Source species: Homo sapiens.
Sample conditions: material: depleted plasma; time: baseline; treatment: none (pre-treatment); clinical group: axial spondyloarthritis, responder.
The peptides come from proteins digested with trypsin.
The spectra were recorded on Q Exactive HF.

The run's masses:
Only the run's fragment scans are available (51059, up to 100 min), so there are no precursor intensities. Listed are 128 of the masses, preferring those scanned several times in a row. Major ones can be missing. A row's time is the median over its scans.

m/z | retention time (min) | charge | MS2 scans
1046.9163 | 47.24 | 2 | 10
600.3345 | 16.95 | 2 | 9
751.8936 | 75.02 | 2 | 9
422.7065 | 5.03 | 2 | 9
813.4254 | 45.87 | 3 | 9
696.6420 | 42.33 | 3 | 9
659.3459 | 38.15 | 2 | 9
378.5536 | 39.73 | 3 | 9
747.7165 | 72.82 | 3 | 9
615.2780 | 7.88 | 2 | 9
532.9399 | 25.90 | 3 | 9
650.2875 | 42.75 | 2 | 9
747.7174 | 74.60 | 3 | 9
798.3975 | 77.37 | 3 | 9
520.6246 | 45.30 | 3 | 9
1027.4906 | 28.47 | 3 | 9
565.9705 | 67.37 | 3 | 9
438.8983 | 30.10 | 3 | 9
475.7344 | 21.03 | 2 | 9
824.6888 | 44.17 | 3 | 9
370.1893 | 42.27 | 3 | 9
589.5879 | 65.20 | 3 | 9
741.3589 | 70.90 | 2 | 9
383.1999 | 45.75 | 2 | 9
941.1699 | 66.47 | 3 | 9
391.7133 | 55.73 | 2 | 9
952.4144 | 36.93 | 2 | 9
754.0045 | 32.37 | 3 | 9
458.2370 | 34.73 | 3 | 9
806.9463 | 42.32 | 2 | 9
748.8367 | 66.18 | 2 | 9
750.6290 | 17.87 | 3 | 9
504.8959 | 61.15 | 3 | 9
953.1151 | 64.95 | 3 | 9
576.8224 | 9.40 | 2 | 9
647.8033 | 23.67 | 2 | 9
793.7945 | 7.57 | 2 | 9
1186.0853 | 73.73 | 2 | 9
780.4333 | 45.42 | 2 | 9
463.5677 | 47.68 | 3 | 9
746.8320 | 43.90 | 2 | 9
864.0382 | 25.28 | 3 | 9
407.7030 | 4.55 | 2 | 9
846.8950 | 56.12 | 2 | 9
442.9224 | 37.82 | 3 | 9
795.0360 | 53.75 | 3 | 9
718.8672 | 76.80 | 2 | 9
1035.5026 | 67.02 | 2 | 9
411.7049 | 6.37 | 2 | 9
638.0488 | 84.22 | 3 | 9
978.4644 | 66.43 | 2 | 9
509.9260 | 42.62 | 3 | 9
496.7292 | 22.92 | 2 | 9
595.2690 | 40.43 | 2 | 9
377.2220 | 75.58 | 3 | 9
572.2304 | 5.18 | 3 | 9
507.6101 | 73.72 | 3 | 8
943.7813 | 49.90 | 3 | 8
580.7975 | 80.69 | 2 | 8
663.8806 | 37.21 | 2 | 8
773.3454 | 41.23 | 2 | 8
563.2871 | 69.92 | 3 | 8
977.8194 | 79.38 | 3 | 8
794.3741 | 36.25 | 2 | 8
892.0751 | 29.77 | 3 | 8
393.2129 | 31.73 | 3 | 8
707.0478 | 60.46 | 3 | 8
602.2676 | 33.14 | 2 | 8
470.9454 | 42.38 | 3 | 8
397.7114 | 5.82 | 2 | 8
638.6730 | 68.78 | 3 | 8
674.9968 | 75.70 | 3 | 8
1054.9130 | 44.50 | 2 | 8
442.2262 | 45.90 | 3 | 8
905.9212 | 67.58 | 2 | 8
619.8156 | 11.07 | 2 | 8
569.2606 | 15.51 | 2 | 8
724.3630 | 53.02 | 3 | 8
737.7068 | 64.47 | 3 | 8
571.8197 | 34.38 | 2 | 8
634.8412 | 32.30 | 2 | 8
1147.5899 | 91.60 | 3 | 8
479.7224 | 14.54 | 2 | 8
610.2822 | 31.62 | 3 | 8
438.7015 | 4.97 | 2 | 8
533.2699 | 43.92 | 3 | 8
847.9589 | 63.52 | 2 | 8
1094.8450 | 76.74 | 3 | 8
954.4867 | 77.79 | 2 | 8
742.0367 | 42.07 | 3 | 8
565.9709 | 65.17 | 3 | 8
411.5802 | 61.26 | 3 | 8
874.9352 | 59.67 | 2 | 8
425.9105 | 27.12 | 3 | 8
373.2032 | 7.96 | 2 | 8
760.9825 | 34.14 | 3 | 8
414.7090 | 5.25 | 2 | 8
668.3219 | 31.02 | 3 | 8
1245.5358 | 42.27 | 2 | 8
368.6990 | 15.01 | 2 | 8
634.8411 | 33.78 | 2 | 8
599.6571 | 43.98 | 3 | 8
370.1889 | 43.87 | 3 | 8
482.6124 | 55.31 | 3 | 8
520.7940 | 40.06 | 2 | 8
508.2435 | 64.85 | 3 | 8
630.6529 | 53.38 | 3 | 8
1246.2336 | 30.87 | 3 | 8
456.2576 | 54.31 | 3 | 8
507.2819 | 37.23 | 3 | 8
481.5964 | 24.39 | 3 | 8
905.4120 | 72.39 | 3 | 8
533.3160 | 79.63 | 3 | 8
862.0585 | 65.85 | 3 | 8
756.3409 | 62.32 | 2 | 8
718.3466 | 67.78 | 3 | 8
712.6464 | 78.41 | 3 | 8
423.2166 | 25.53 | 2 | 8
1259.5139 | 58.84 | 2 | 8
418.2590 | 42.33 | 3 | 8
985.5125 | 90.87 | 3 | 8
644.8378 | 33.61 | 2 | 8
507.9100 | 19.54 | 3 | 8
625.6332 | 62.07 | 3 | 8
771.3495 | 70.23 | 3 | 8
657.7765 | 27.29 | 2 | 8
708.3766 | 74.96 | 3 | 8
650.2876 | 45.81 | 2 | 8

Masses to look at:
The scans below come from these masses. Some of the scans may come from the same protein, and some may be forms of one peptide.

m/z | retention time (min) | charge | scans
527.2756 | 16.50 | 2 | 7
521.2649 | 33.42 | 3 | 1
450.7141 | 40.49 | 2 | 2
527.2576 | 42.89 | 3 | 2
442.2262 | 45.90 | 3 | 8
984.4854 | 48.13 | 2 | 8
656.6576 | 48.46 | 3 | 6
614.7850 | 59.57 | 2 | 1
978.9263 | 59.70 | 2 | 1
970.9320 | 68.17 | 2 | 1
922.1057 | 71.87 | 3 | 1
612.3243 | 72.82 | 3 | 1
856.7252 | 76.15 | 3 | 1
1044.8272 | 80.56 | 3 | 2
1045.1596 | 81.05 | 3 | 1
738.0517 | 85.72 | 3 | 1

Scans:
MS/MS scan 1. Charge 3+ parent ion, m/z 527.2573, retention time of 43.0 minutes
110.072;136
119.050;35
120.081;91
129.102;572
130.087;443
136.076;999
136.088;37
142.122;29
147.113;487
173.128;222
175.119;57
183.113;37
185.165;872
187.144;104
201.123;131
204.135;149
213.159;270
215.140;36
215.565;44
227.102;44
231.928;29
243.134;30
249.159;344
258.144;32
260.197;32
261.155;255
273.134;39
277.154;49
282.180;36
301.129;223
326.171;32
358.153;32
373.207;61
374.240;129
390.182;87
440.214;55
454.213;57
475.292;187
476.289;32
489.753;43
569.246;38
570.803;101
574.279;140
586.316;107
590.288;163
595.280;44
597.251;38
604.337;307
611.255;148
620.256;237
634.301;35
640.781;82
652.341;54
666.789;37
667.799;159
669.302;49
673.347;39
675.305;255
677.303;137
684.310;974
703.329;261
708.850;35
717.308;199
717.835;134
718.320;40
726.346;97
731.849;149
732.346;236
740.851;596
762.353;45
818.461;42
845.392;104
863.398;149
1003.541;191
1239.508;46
Call: VLSLAQEQVGGSPEK and a calcium ion in place of two protons (+37.947 Da), position not fixed by the fragments 90%
Matched peaks:
129.102  y1-H2O
130.087  y1-NH3
147.113  y1
185.165  a2
213.159  b2
258.144  y2-H2O
282.180  b3-H2O
373.207  y3
574.279  y6
640.781  y12++
673.347  y7
675.305  y13-H2O++
684.310  y13++
731.849  y14-H2O++
732.346  y14-NH3++
740.851  y14++

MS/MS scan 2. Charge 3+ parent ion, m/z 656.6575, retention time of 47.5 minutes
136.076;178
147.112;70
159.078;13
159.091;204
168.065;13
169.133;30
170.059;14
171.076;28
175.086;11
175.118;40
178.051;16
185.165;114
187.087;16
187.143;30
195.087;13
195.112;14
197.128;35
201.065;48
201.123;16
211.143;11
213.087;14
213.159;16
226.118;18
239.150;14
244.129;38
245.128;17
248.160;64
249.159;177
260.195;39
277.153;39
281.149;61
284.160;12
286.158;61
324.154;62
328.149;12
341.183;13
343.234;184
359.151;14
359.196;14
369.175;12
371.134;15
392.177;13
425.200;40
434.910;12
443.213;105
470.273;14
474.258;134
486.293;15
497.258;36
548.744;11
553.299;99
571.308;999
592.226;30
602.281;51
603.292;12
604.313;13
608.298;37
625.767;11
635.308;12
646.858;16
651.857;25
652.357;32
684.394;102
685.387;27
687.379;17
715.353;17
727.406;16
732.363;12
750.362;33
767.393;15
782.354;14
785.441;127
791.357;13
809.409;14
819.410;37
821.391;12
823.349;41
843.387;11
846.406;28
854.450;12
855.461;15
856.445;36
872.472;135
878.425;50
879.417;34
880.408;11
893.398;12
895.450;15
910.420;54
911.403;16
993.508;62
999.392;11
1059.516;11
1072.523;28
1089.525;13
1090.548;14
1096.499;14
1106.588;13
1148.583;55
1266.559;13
Call: YLDKTEQW[Dioxidation]STLPPETK 90%
Matched peaks:
136.076  imm. Y
147.112  y1
159.091  imm. W
195.112  internal PP
211.143  internal LP
244.129  internal DK
248.160  y2
249.159  a2
277.153  b2
286.158  y5++
324.154  internal PPE
328.149  internal PET
359.196  y3-H2O
392.177  b3
425.200  internal PPET
474.258  y4
548.744  b8++
553.299  y5-H2O
571.308  y5
684.394  y6
732.363  b6-H2O
750.362  b6
785.441  y7
846.406  y14++
854.450  y8-H2O
855.461  y8-NH3
872.472  y8
878.425  b7
1072.523  y9-H2O
1090.548  y9
1096.499  b8
1266.559  b10-H2O

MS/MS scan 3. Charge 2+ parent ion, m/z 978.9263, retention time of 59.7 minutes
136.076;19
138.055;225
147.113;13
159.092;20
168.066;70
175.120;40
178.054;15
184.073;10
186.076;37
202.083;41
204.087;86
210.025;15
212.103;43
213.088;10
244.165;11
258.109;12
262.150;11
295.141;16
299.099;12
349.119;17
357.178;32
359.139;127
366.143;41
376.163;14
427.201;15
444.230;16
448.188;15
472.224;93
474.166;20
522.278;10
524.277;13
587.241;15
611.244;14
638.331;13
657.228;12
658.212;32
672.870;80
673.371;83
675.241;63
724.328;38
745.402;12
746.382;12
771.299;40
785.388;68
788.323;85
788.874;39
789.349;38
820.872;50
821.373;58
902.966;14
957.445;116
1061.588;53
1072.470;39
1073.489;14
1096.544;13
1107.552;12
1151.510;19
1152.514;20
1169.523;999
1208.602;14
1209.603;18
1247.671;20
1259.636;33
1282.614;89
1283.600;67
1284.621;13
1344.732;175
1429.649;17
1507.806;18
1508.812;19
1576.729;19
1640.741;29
Call: NSDPNM[Oxidation]IPDGDFNSYVR 99%
Matched peaks:
136.076  imm. Y
175.120  y1
184.073  b2-H2O
202.083  b2
212.103  internal PN
213.088  internal DP
299.099  b3-H2O
359.139  internal PNM[Oxidation]
472.224  internal PNM[Oxidation]I
474.166  internal DPNM[Oxidation]
524.277  y4
611.244  b6-CH4SO
638.331  y5
657.228  b6-H2O
658.212  b6-NH3
675.241  b6
724.328  b7-CH4SO
771.299  b7-NH3
785.388  y6
788.323  b7
788.874  y14-CH4SO++
820.872  y14++
821.373  y14++ isotope
957.445  y8
1072.470  y9
1151.510  y10-H2O
1152.514  y10-H2O isotope
1169.523  y10
1282.614  y11
1429.649  y12
1640.741  y14

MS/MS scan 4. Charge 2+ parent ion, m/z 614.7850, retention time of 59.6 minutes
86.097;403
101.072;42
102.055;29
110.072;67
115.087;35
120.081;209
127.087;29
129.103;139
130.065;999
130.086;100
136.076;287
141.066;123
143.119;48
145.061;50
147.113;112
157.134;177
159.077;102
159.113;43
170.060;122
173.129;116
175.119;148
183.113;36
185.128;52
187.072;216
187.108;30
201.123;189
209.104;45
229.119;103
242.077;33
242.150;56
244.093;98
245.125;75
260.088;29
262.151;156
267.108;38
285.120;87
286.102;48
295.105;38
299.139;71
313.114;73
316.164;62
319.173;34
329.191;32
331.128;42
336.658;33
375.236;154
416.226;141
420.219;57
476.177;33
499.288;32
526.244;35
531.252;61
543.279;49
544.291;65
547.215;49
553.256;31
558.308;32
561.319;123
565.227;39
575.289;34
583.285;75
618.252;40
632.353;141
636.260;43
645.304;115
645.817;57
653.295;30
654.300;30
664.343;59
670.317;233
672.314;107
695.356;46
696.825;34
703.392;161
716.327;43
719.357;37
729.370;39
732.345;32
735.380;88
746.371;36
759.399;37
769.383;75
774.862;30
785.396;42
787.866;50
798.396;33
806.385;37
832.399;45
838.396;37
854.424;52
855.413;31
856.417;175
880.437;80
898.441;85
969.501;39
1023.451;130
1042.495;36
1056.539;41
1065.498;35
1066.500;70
Call: ADGSYAAW[Dioxidation]LSR 55%
Matched peaks:
86.097  imm. L/I
136.076  imm. Y
159.077  a2
175.119  y1
187.072  b2
242.077  internal DGS-H2O
244.093  b3
245.125  y2-NH3
260.088  internal DGS
262.151  y2
313.114  b4-H2O
331.128  b4
375.236  y3
476.177  b5-H2O
547.215  b6-H2O
565.227  b6
575.289  y4-H2O
618.252  b7-H2O
636.260  b7
664.343  y5
735.380  y6
880.437  y7-H2O
898.441  y7
1042.495  y9

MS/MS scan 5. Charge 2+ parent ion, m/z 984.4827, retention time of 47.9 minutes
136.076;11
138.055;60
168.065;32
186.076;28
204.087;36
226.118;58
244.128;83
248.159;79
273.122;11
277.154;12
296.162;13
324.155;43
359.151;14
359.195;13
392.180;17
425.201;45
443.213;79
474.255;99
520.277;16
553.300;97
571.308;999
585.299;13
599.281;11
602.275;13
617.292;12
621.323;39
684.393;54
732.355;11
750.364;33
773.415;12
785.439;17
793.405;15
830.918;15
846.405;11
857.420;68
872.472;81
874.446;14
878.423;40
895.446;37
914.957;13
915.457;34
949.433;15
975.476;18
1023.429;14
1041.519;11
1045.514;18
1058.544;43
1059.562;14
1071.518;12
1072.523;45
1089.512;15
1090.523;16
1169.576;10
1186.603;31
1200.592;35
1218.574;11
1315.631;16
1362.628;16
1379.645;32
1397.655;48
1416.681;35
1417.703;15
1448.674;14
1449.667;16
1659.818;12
Same neutral mass as scan 2, at another charge and at about the same time. The peaks in common include that scan's b7, y2, y4, y5, y6, y7, y8 and y14++.
Call: YLDKTEQW[Dioxidation]STLPPETK 90%
Matched peaks:
136.076  imm. Y
244.128  internal DK
248.159  y2
277.154  b2
324.155  internal PPE
359.195  y3-H2O
392.180  b3
425.201  internal PPET
474.255  y4
520.277  b4
553.300  y5-H2O
571.308  y5
621.323  b5
684.393  y6
732.355  b6-H2O
750.364  b6
785.439  y7
846.405  y14++
872.472  y8
878.423  b7
975.476  prec-H2O++
1072.523  y9-H2O
1200.592  y10-H2O
1379.645  b11-H2O
1397.655  b11
1448.674  y12
1449.667  y12 isotope

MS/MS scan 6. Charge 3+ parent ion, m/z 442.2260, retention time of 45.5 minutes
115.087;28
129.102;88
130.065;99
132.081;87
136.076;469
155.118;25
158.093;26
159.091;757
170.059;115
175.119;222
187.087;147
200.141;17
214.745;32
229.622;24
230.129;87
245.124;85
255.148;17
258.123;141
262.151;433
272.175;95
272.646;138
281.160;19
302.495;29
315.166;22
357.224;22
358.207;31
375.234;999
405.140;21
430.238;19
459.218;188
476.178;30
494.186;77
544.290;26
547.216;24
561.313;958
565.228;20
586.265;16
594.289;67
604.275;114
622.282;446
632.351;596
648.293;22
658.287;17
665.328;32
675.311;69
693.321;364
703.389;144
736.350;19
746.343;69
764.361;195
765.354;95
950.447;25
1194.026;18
Call: KADGSYAAWLSR 99%
Matched peaks:
136.076  imm. Y
158.093  y1-NH3
159.091  imm. W
175.119  y1
200.141  b2
230.129  internal AW-CO
245.124  y2-NH3
258.123  internal AW
262.151  y2
272.646  y4-NH3++
281.160  y4++
315.166  b3
357.224  y3-H2O
358.207  y3-NH3
375.234  y3
459.218  b5
544.290  y4-NH3
561.313  y4
594.289  a6
604.275  b6-H2O
622.282  b6
632.351  y5
665.328  a7
675.311  b7-H2O
693.321  b7
703.389  y6
746.343  b8-H2O
764.361  b8

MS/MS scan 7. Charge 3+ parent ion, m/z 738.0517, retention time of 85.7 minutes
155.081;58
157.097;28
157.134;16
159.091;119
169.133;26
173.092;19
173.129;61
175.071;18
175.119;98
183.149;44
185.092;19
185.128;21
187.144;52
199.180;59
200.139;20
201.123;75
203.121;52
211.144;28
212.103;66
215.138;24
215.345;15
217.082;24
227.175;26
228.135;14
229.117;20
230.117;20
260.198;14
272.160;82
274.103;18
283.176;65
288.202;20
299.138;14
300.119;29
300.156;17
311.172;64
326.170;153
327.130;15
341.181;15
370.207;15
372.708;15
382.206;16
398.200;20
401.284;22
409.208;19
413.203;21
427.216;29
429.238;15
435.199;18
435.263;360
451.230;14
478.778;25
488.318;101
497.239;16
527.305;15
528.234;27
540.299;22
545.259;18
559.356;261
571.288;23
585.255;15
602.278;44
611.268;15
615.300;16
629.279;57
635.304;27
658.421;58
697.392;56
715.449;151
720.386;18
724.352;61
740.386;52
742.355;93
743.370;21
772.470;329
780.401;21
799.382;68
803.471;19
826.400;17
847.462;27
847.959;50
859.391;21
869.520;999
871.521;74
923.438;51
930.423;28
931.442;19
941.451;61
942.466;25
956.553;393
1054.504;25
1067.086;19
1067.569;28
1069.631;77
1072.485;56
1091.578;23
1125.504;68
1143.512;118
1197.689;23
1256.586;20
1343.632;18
Call: SDPLDTLGSEGALSPGGVASLLR 99%
Matched peaks:
155.081  internal PG
157.097  internal GV
157.134  internal AL-CO
173.129  internal LS-CO
175.071  a2
175.119  y1
183.149  internal PL-CO
185.092  internal SP
185.128  internal AL
187.144  internal TL-CO
199.180  internal LL-CO
201.123  internal LS
211.144  internal PL
212.103  internal PGG
215.138  internal TL
217.082  internal DT
227.175  internal LL
228.135  internal GVA
229.117  internal LD
272.160  internal TLG
274.103  internal GSE
288.202  y2
300.119  b3
311.172  internal PGGV
326.170  internal DPL
382.206  internal PGGVA
401.284  y3
413.203  b4
427.216  internal PLDT
435.263  y9++
478.778  y10++
488.318  y4
528.234  b5
540.299  internal PLDTL
559.356  y5
611.268  b6-H2O
629.279  b6
658.421  y6
715.449  y7
724.352  b7-H2O
742.355  b7
772.470  y8
799.382  b8
869.520  y9
956.553  y10
1069.631  y11
1072.485  b11
1125.504  b12-H2O
1143.512  b12
1197.689  y13
1256.586  b13
1343.632  b14

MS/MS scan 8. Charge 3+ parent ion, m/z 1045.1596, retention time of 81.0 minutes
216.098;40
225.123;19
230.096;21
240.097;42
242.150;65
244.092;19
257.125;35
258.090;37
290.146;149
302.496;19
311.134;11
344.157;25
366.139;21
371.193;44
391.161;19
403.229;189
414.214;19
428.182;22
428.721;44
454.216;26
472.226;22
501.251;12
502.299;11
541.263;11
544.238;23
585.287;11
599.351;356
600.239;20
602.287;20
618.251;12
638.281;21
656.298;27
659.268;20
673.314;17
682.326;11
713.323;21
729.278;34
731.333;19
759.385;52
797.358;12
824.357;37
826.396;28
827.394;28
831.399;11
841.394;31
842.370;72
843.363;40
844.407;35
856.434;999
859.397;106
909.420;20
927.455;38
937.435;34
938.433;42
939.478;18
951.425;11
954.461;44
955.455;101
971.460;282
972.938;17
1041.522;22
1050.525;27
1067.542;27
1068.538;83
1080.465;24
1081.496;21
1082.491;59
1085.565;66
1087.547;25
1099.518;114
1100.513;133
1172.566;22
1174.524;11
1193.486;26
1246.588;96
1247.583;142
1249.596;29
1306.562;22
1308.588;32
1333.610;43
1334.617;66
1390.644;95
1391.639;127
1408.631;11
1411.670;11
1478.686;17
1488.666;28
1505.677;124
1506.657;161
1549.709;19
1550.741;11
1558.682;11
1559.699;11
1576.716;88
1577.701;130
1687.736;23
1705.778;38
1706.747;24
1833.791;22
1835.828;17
Call: LQETSNWLLSQQQADGSFQDPC[Carbamidomethyl]PVLDR selected as M+1 40%; else LQETSNWLLSQQ[Deamidated]QADGSFQDPC[Carbamidomethyl]PVLDR 20%; else LQETSNWLLSQQQ[Deamidated]ADGSFQDPC[Carbamidomethyl]PVLDR 15%; else LQETSNWLLSQ[Deamidated]QQADGSFQDPC[Carbamidomethyl]PVLDR 10%
Matched peaks, taking the likeliest candidate:
216.098  internal SQ
225.123  b2-NH3
230.096  internal PC[Carbamidomethyl]-CO
242.150  b2
244.092  internal QD
257.125  internal QQ
258.090  internal PC[Carbamidomethyl]
290.146  y2
344.157  internal SQQ
371.193  b3
391.161  internal FQD
403.229  y3
414.214  internal NWL
428.721  y7++
502.299  y4
541.263  b5-H2O
599.351  y5
673.314  b6
682.326  internal PC[Carbamidomethyl]PVLD
759.385  y6
831.399  a7
842.370  b7-NH3
856.434  y7
859.397  b7
954.461  b8-H2O
955.455  b8-NH3
971.460  y8
1067.542  b9-H2O
1068.538  b9-NH3
1082.491  y9-NH3
1085.565  b9
1099.518  y9
1100.513  y9 isotope
1246.588  y10
1247.583  y10 isotope
1333.610  y11
1334.617  y11 isotope
1390.644  y12
1391.639  y12 isotope
1505.677  y13
1558.682  y14-H2O
1576.716  y14
1687.736  y15-NH3

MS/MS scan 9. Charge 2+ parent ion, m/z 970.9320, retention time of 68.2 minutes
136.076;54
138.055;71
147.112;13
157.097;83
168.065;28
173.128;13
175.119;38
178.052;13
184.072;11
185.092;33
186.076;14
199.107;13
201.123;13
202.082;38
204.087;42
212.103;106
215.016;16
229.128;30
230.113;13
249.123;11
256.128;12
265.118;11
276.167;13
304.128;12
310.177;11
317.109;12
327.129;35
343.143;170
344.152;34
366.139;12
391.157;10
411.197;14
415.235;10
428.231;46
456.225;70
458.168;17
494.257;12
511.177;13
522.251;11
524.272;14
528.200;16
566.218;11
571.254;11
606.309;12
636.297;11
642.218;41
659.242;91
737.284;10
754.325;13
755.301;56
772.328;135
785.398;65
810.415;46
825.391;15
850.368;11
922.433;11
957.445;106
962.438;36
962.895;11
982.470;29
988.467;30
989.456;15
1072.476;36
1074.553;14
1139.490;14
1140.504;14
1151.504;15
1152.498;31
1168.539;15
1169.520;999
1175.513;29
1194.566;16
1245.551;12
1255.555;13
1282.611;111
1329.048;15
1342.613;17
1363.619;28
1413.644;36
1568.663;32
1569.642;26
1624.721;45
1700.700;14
Against scan 3, the neutral mass is about 15.99 Da lighter. The peaks in common include that scan's b2, y1, y6, y8, y9, y10 and y11. Moved by the same mass: scan 3's b6 to 659.242, b7 to 772.328, y12 to 1413.644, y14 to 1624.721.
Call: NSDPNMIPDGDFNSYVR 99%
Matched peaks:
136.076  imm. Y
175.119  y1
184.072  b2-H2O
202.082  b2
212.103  internal PN
317.109  b3
327.129  internal DPN
343.143  internal PNM
456.225  internal PNMI
458.168  internal DPNM
511.177  b5-NH3
528.200  b5
642.218  b6-NH3
659.242  b6
754.325  b7-H2O
755.301  b7-NH3
772.328  b7
785.398  y6
957.445  y8
1072.476  y9
1151.504  y10-H2O
1152.498  y10-NH3
1169.520  y10
1282.611  y11
1413.644  y12
1624.721  y14

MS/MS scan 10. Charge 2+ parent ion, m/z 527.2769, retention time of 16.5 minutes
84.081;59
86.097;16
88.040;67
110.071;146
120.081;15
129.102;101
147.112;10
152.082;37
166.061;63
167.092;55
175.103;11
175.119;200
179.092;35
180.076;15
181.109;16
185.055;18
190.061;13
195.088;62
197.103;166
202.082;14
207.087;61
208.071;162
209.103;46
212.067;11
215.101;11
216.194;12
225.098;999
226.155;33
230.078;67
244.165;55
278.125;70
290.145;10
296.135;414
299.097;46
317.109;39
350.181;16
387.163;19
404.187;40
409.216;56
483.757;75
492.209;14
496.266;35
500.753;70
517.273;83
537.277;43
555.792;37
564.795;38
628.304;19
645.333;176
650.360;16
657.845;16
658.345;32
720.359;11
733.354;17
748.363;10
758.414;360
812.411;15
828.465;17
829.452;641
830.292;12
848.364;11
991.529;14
Call: SHALQLNN[Deamidated]R 98%
Matched peaks:
86.097  imm. L/I
110.071  imm. H
175.119  y1
181.109  internal HA-CO
197.103  a2
202.082  internal NN[Deamidated]-CO
207.087  b2-H2O
209.103  internal HA
225.098  b2
230.078  internal NN[Deamidated]
278.125  b3-H2O
290.145  y2
296.135  b3
387.163  y3-NH3
404.187  y3
409.216  b4
483.757  y8++
517.273  y4
537.277  b5
628.304  y5-NH3
645.333  y5
650.360  b6
758.414  y6
829.452  y7

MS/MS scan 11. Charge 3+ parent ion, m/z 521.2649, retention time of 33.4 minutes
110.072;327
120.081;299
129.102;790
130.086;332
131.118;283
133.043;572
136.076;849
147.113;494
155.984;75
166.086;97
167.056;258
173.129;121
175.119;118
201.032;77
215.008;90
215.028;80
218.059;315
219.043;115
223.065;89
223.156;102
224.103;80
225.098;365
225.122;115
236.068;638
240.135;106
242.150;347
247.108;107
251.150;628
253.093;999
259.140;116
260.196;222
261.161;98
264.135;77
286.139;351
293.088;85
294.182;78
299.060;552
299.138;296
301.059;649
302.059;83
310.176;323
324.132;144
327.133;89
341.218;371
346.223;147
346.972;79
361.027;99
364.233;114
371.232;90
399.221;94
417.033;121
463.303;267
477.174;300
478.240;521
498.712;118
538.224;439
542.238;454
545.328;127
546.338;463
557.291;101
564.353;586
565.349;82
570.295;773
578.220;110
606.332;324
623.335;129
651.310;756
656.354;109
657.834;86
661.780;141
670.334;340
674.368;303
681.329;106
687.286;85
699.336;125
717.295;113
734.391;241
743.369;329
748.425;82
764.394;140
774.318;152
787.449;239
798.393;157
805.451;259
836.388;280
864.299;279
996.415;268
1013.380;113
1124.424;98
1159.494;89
Call: DHAVDLIQKGYM[Oxidation]R 99%
Matched peaks:
110.072  imm. H
136.076  imm. Y
175.119  y1
225.098  a2
253.093  b2
286.139  internal AVD
324.132  b3
399.221  internal AVDL
478.240  y4-CH4SO
538.224  b5
542.238  y4
570.295  y9++
606.332  y5-CH4SO
651.310  b6
670.334  y5
734.391  y6-CH4SO
764.394  b7
798.393  y6

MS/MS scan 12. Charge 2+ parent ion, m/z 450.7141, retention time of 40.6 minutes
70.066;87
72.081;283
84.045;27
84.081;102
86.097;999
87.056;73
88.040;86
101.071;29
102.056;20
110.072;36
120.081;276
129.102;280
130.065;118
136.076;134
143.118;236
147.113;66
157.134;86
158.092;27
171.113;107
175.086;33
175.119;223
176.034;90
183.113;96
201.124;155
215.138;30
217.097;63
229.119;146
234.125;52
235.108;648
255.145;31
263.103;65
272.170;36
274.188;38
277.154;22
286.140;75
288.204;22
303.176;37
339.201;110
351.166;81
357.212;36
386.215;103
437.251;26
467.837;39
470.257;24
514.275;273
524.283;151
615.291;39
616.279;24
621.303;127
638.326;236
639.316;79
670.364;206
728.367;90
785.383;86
Compared with scan 3, this peptide measures about 1056.42 Da lighter. Shared peaks include that scan's y1, y4 and y5.
Call: DFNSYVR 99%
Matched peaks:
72.081  imm. V
87.056  imm. N
88.040  a1
120.081  imm. F
136.076  imm. Y
158.092  y1-NH3
175.119  y1
235.108  a2
263.103  b2
274.188  y2
437.251  y3
524.283  y4
621.303  y5-NH3
638.326  y5

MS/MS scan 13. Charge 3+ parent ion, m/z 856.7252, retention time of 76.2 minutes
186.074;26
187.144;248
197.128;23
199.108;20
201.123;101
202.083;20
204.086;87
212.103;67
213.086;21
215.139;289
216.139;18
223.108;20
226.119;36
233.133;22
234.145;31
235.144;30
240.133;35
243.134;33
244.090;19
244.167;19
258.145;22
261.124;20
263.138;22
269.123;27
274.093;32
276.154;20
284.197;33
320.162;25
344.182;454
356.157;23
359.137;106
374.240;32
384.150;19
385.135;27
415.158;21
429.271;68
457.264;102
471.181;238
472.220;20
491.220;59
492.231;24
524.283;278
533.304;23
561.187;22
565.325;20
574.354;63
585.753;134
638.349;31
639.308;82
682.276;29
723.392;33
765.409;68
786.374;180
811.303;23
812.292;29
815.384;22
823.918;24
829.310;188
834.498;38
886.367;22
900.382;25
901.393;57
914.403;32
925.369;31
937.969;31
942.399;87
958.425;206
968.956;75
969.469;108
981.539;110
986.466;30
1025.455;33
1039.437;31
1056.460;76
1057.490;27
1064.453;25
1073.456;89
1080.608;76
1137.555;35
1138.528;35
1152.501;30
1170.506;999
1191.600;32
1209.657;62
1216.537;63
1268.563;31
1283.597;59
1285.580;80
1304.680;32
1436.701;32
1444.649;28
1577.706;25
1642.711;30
Call: TLEIP[Oxidation]GNSDPNMIPDGDFN[Deamidated]SYVR 55%; else TLEIPGNSDPNM[Oxidation]IPDGDFN[Deamidated]SYVR 40%
Matched peaks, taking the likeliest candidate:
187.144  a2
197.128  b2-H2O
202.083  internal NS
212.103  internal PN
213.086  internal DP
215.139  b2
235.144  internal YV-CO
243.134  internal LE
263.138  internal YV
320.162  y5++
344.182  b3
385.135  internal PDGD
429.271  a4
457.264  b4
524.283  y4
585.753  y10++
639.308  y5
786.374  y6
901.393  y7
914.403  y16++
958.425  y8
1056.460  y19++
1073.456  y9
1152.501  y10-H2O
1170.506  y10
1268.563  b12-NH3
1283.597  y11
1285.580  b12

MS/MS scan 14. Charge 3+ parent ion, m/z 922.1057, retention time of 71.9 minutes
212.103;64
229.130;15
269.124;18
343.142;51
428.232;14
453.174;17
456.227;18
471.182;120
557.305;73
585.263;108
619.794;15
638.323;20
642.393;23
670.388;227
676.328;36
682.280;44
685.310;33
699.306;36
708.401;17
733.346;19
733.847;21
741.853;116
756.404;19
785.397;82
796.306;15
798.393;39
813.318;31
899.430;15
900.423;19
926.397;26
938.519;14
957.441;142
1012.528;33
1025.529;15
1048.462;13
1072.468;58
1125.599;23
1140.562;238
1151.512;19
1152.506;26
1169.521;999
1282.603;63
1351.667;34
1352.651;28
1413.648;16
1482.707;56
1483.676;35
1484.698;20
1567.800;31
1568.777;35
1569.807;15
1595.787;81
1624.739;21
Against scan 9, the neutral mass is about 823.45 Da heavier. Shared peaks include scan 9's y6, y8, y9, y10, y11, y12 and y14. Shifted by that mass: that scan's b2 to 1025.529 (b10 here), b3 to 1140.562 (b11 here), b5 to 1351.667 (b13 here), b6 to 1482.707 (b14 here), b7 to 1595.787 (b15 here).
Call: GRTLEIPGNSDPNMIPDGDFNSYVR 99%
Matched peaks:
212.103  internal PN
269.124  internal PGN
343.142  internal PNM
456.227  internal PNMI
471.182  internal PGNSD
557.305  b5
585.263  y10++
638.323  y5
642.393  a6
670.388  b6
676.328  b13++
733.346  b14-NH3++
733.847  b14-NH3++ isotope
741.853  b14++
785.397  y6
798.393  b15++
900.423  y7
957.441  y8
1025.529  b10
1072.468  y9
1140.562  b11
1151.512  y10-H2O
1152.506  y10-NH3
1169.521  y10
1282.603  y11
1351.667  b13
1413.648  y12
1482.707  b14
1595.787  b15
1624.739  y14

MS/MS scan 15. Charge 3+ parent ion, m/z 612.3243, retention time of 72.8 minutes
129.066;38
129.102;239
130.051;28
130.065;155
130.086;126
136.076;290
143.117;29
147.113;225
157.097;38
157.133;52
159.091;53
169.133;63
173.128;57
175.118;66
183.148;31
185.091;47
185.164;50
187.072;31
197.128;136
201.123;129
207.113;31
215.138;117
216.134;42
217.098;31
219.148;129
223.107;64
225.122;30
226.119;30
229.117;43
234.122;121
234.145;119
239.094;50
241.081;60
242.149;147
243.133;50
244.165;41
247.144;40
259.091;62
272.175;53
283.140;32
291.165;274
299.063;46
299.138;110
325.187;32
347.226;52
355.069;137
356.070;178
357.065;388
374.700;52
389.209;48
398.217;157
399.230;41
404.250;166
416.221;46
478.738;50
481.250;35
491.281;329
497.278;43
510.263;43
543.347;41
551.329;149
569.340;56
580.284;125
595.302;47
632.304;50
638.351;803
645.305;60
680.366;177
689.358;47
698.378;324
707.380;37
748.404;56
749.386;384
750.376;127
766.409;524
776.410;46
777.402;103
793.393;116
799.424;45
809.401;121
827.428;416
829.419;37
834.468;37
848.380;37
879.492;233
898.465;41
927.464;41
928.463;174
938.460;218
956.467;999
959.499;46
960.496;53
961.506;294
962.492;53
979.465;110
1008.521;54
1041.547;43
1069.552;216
Call: Q[Deamidated]IRGLEEELQFSLGSK 99%
Matched peaks:
129.102  y1-H2O
130.086  y1-NH3
147.113  y1
173.128  internal SL-CO
201.123  internal SL
215.138  a2
216.134  y2-H2O
225.122  b2-H2O
234.145  y2
241.081  internal EE-H2O
242.149  internal LQ
243.133  b2
259.091  internal EE
291.165  y3
374.700  y7-H2O++
399.230  b3
404.250  y4
478.738  b8++
491.281  y5
551.329  b5-H2O
569.340  b5
638.351  y6
680.366  b6-H2O
698.378  b6
748.404  y7-H2O
749.386  y7-NH3
766.409  y7
827.428  b7
879.492  y8
938.460  b8-H2O
956.467  b8
1069.552  b9

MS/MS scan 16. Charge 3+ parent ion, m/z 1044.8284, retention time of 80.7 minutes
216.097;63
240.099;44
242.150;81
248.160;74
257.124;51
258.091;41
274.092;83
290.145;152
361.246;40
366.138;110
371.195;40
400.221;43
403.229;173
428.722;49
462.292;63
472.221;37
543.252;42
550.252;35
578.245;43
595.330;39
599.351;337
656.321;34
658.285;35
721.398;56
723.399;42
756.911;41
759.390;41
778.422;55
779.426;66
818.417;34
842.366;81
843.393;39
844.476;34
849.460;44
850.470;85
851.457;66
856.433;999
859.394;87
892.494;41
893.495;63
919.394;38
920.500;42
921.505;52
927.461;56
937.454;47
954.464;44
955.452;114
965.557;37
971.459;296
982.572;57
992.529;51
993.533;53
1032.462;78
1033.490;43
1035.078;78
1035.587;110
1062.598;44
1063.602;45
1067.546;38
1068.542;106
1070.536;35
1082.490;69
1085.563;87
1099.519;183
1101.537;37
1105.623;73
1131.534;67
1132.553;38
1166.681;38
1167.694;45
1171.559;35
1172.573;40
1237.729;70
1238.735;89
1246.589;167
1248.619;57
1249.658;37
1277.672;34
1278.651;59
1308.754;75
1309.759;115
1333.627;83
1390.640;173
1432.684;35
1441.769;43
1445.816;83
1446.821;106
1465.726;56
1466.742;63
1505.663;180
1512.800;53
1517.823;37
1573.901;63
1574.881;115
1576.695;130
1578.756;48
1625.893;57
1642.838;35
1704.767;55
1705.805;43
Call: LQETSNWLLSQQQADGSFQDPC[Carbamidomethyl]PVLDR 99%
Matched peaks:
216.097  internal SQ
242.150  b2
257.124  internal QQ
258.091  internal PC[Carbamidomethyl]
290.145  y2
371.195  b3
403.229  y3
428.722  y7++
599.351  y5
842.366  b7-NH3
856.433  y7
859.394  b7
954.464  b8-H2O
955.452  b8-NH3
971.459  y8
1067.546  b9-H2O
1068.542  b9-NH3
1082.490  y9-NH3
1085.563  b9
1099.519  y9
1246.589  y10
1333.627  y11
1390.640  y12
1505.663  y13
1576.695  y14
1704.767  y15

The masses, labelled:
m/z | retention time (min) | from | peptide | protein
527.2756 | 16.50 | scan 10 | SHALQLNN[Deamidated]R | C4A (or a close relative)
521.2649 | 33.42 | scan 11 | DHAVDLIQKGYM[Oxidation]R | C4A (or a close relative)
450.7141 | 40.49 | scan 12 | DFNSYVR | C4A (or a close relative)
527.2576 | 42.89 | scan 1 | VLSLAQEQVGGSPEK + a calcium ion in place of two protons (+37.947 Da) (site open) | C4A (or a close relative)
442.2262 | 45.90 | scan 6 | KADGSYAAWLSR | C4A (or a close relative)
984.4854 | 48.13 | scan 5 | YLDKTEQW[Dioxidation]STLPPETK | C4A (or a close relative)
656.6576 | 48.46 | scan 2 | YLDKTEQW[Dioxidation]STLPPETK | C4A (or a close relative)
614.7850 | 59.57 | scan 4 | ADGSYAAW[Dioxidation]LSR (uncertain) | C4A (or a close relative), if the peptide is right
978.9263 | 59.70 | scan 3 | NSDPNM[Oxidation]IPDGDFNSYVR | C4A (or a close relative)
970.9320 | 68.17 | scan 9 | NSDPNMIPDGDFNSYVR | C4A (or a close relative)
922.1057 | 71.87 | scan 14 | GRTLEIPGNSDPNMIPDGDFNSYVR | C4A (or a close relative)
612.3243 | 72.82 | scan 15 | Q[Deamidated]IRGLEEELQFSLGSK | C4A (or a close relative)
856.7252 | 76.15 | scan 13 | TLEIP[Oxidation]GNSDPNMIPDGDFN[Deamidated]SYVR (site uncertain) | C4A (or a close relative)
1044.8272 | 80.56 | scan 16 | LQETSNWLLSQQQADGSFQDPC[Carbamidomethyl]PVLDR | C4A
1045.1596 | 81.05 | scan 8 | LQETSNWLLSQQQADGSFQDPC[Carbamidomethyl]PVLDR selected as M+1 (modification uncertain) | C4A
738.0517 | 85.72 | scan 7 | SDPLDTLGSEGALSPGGVASLLR | C4A (or a close relative)

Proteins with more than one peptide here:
- Scans 1, 2, 3, 5, 6, 7, 8, 9, 10, 11, 12, 13, 14, 15 and 16: 12 peptides of Complement C4-A (C4A, P0C0L4). These scans cover residues 955-979, 983-1005, 1027-1055, 1061-1072, 1085-1126 and 1341-1365 of its 1744 residues. 11 of the peptides could also come from a close relative. Scan 4 may belong here too.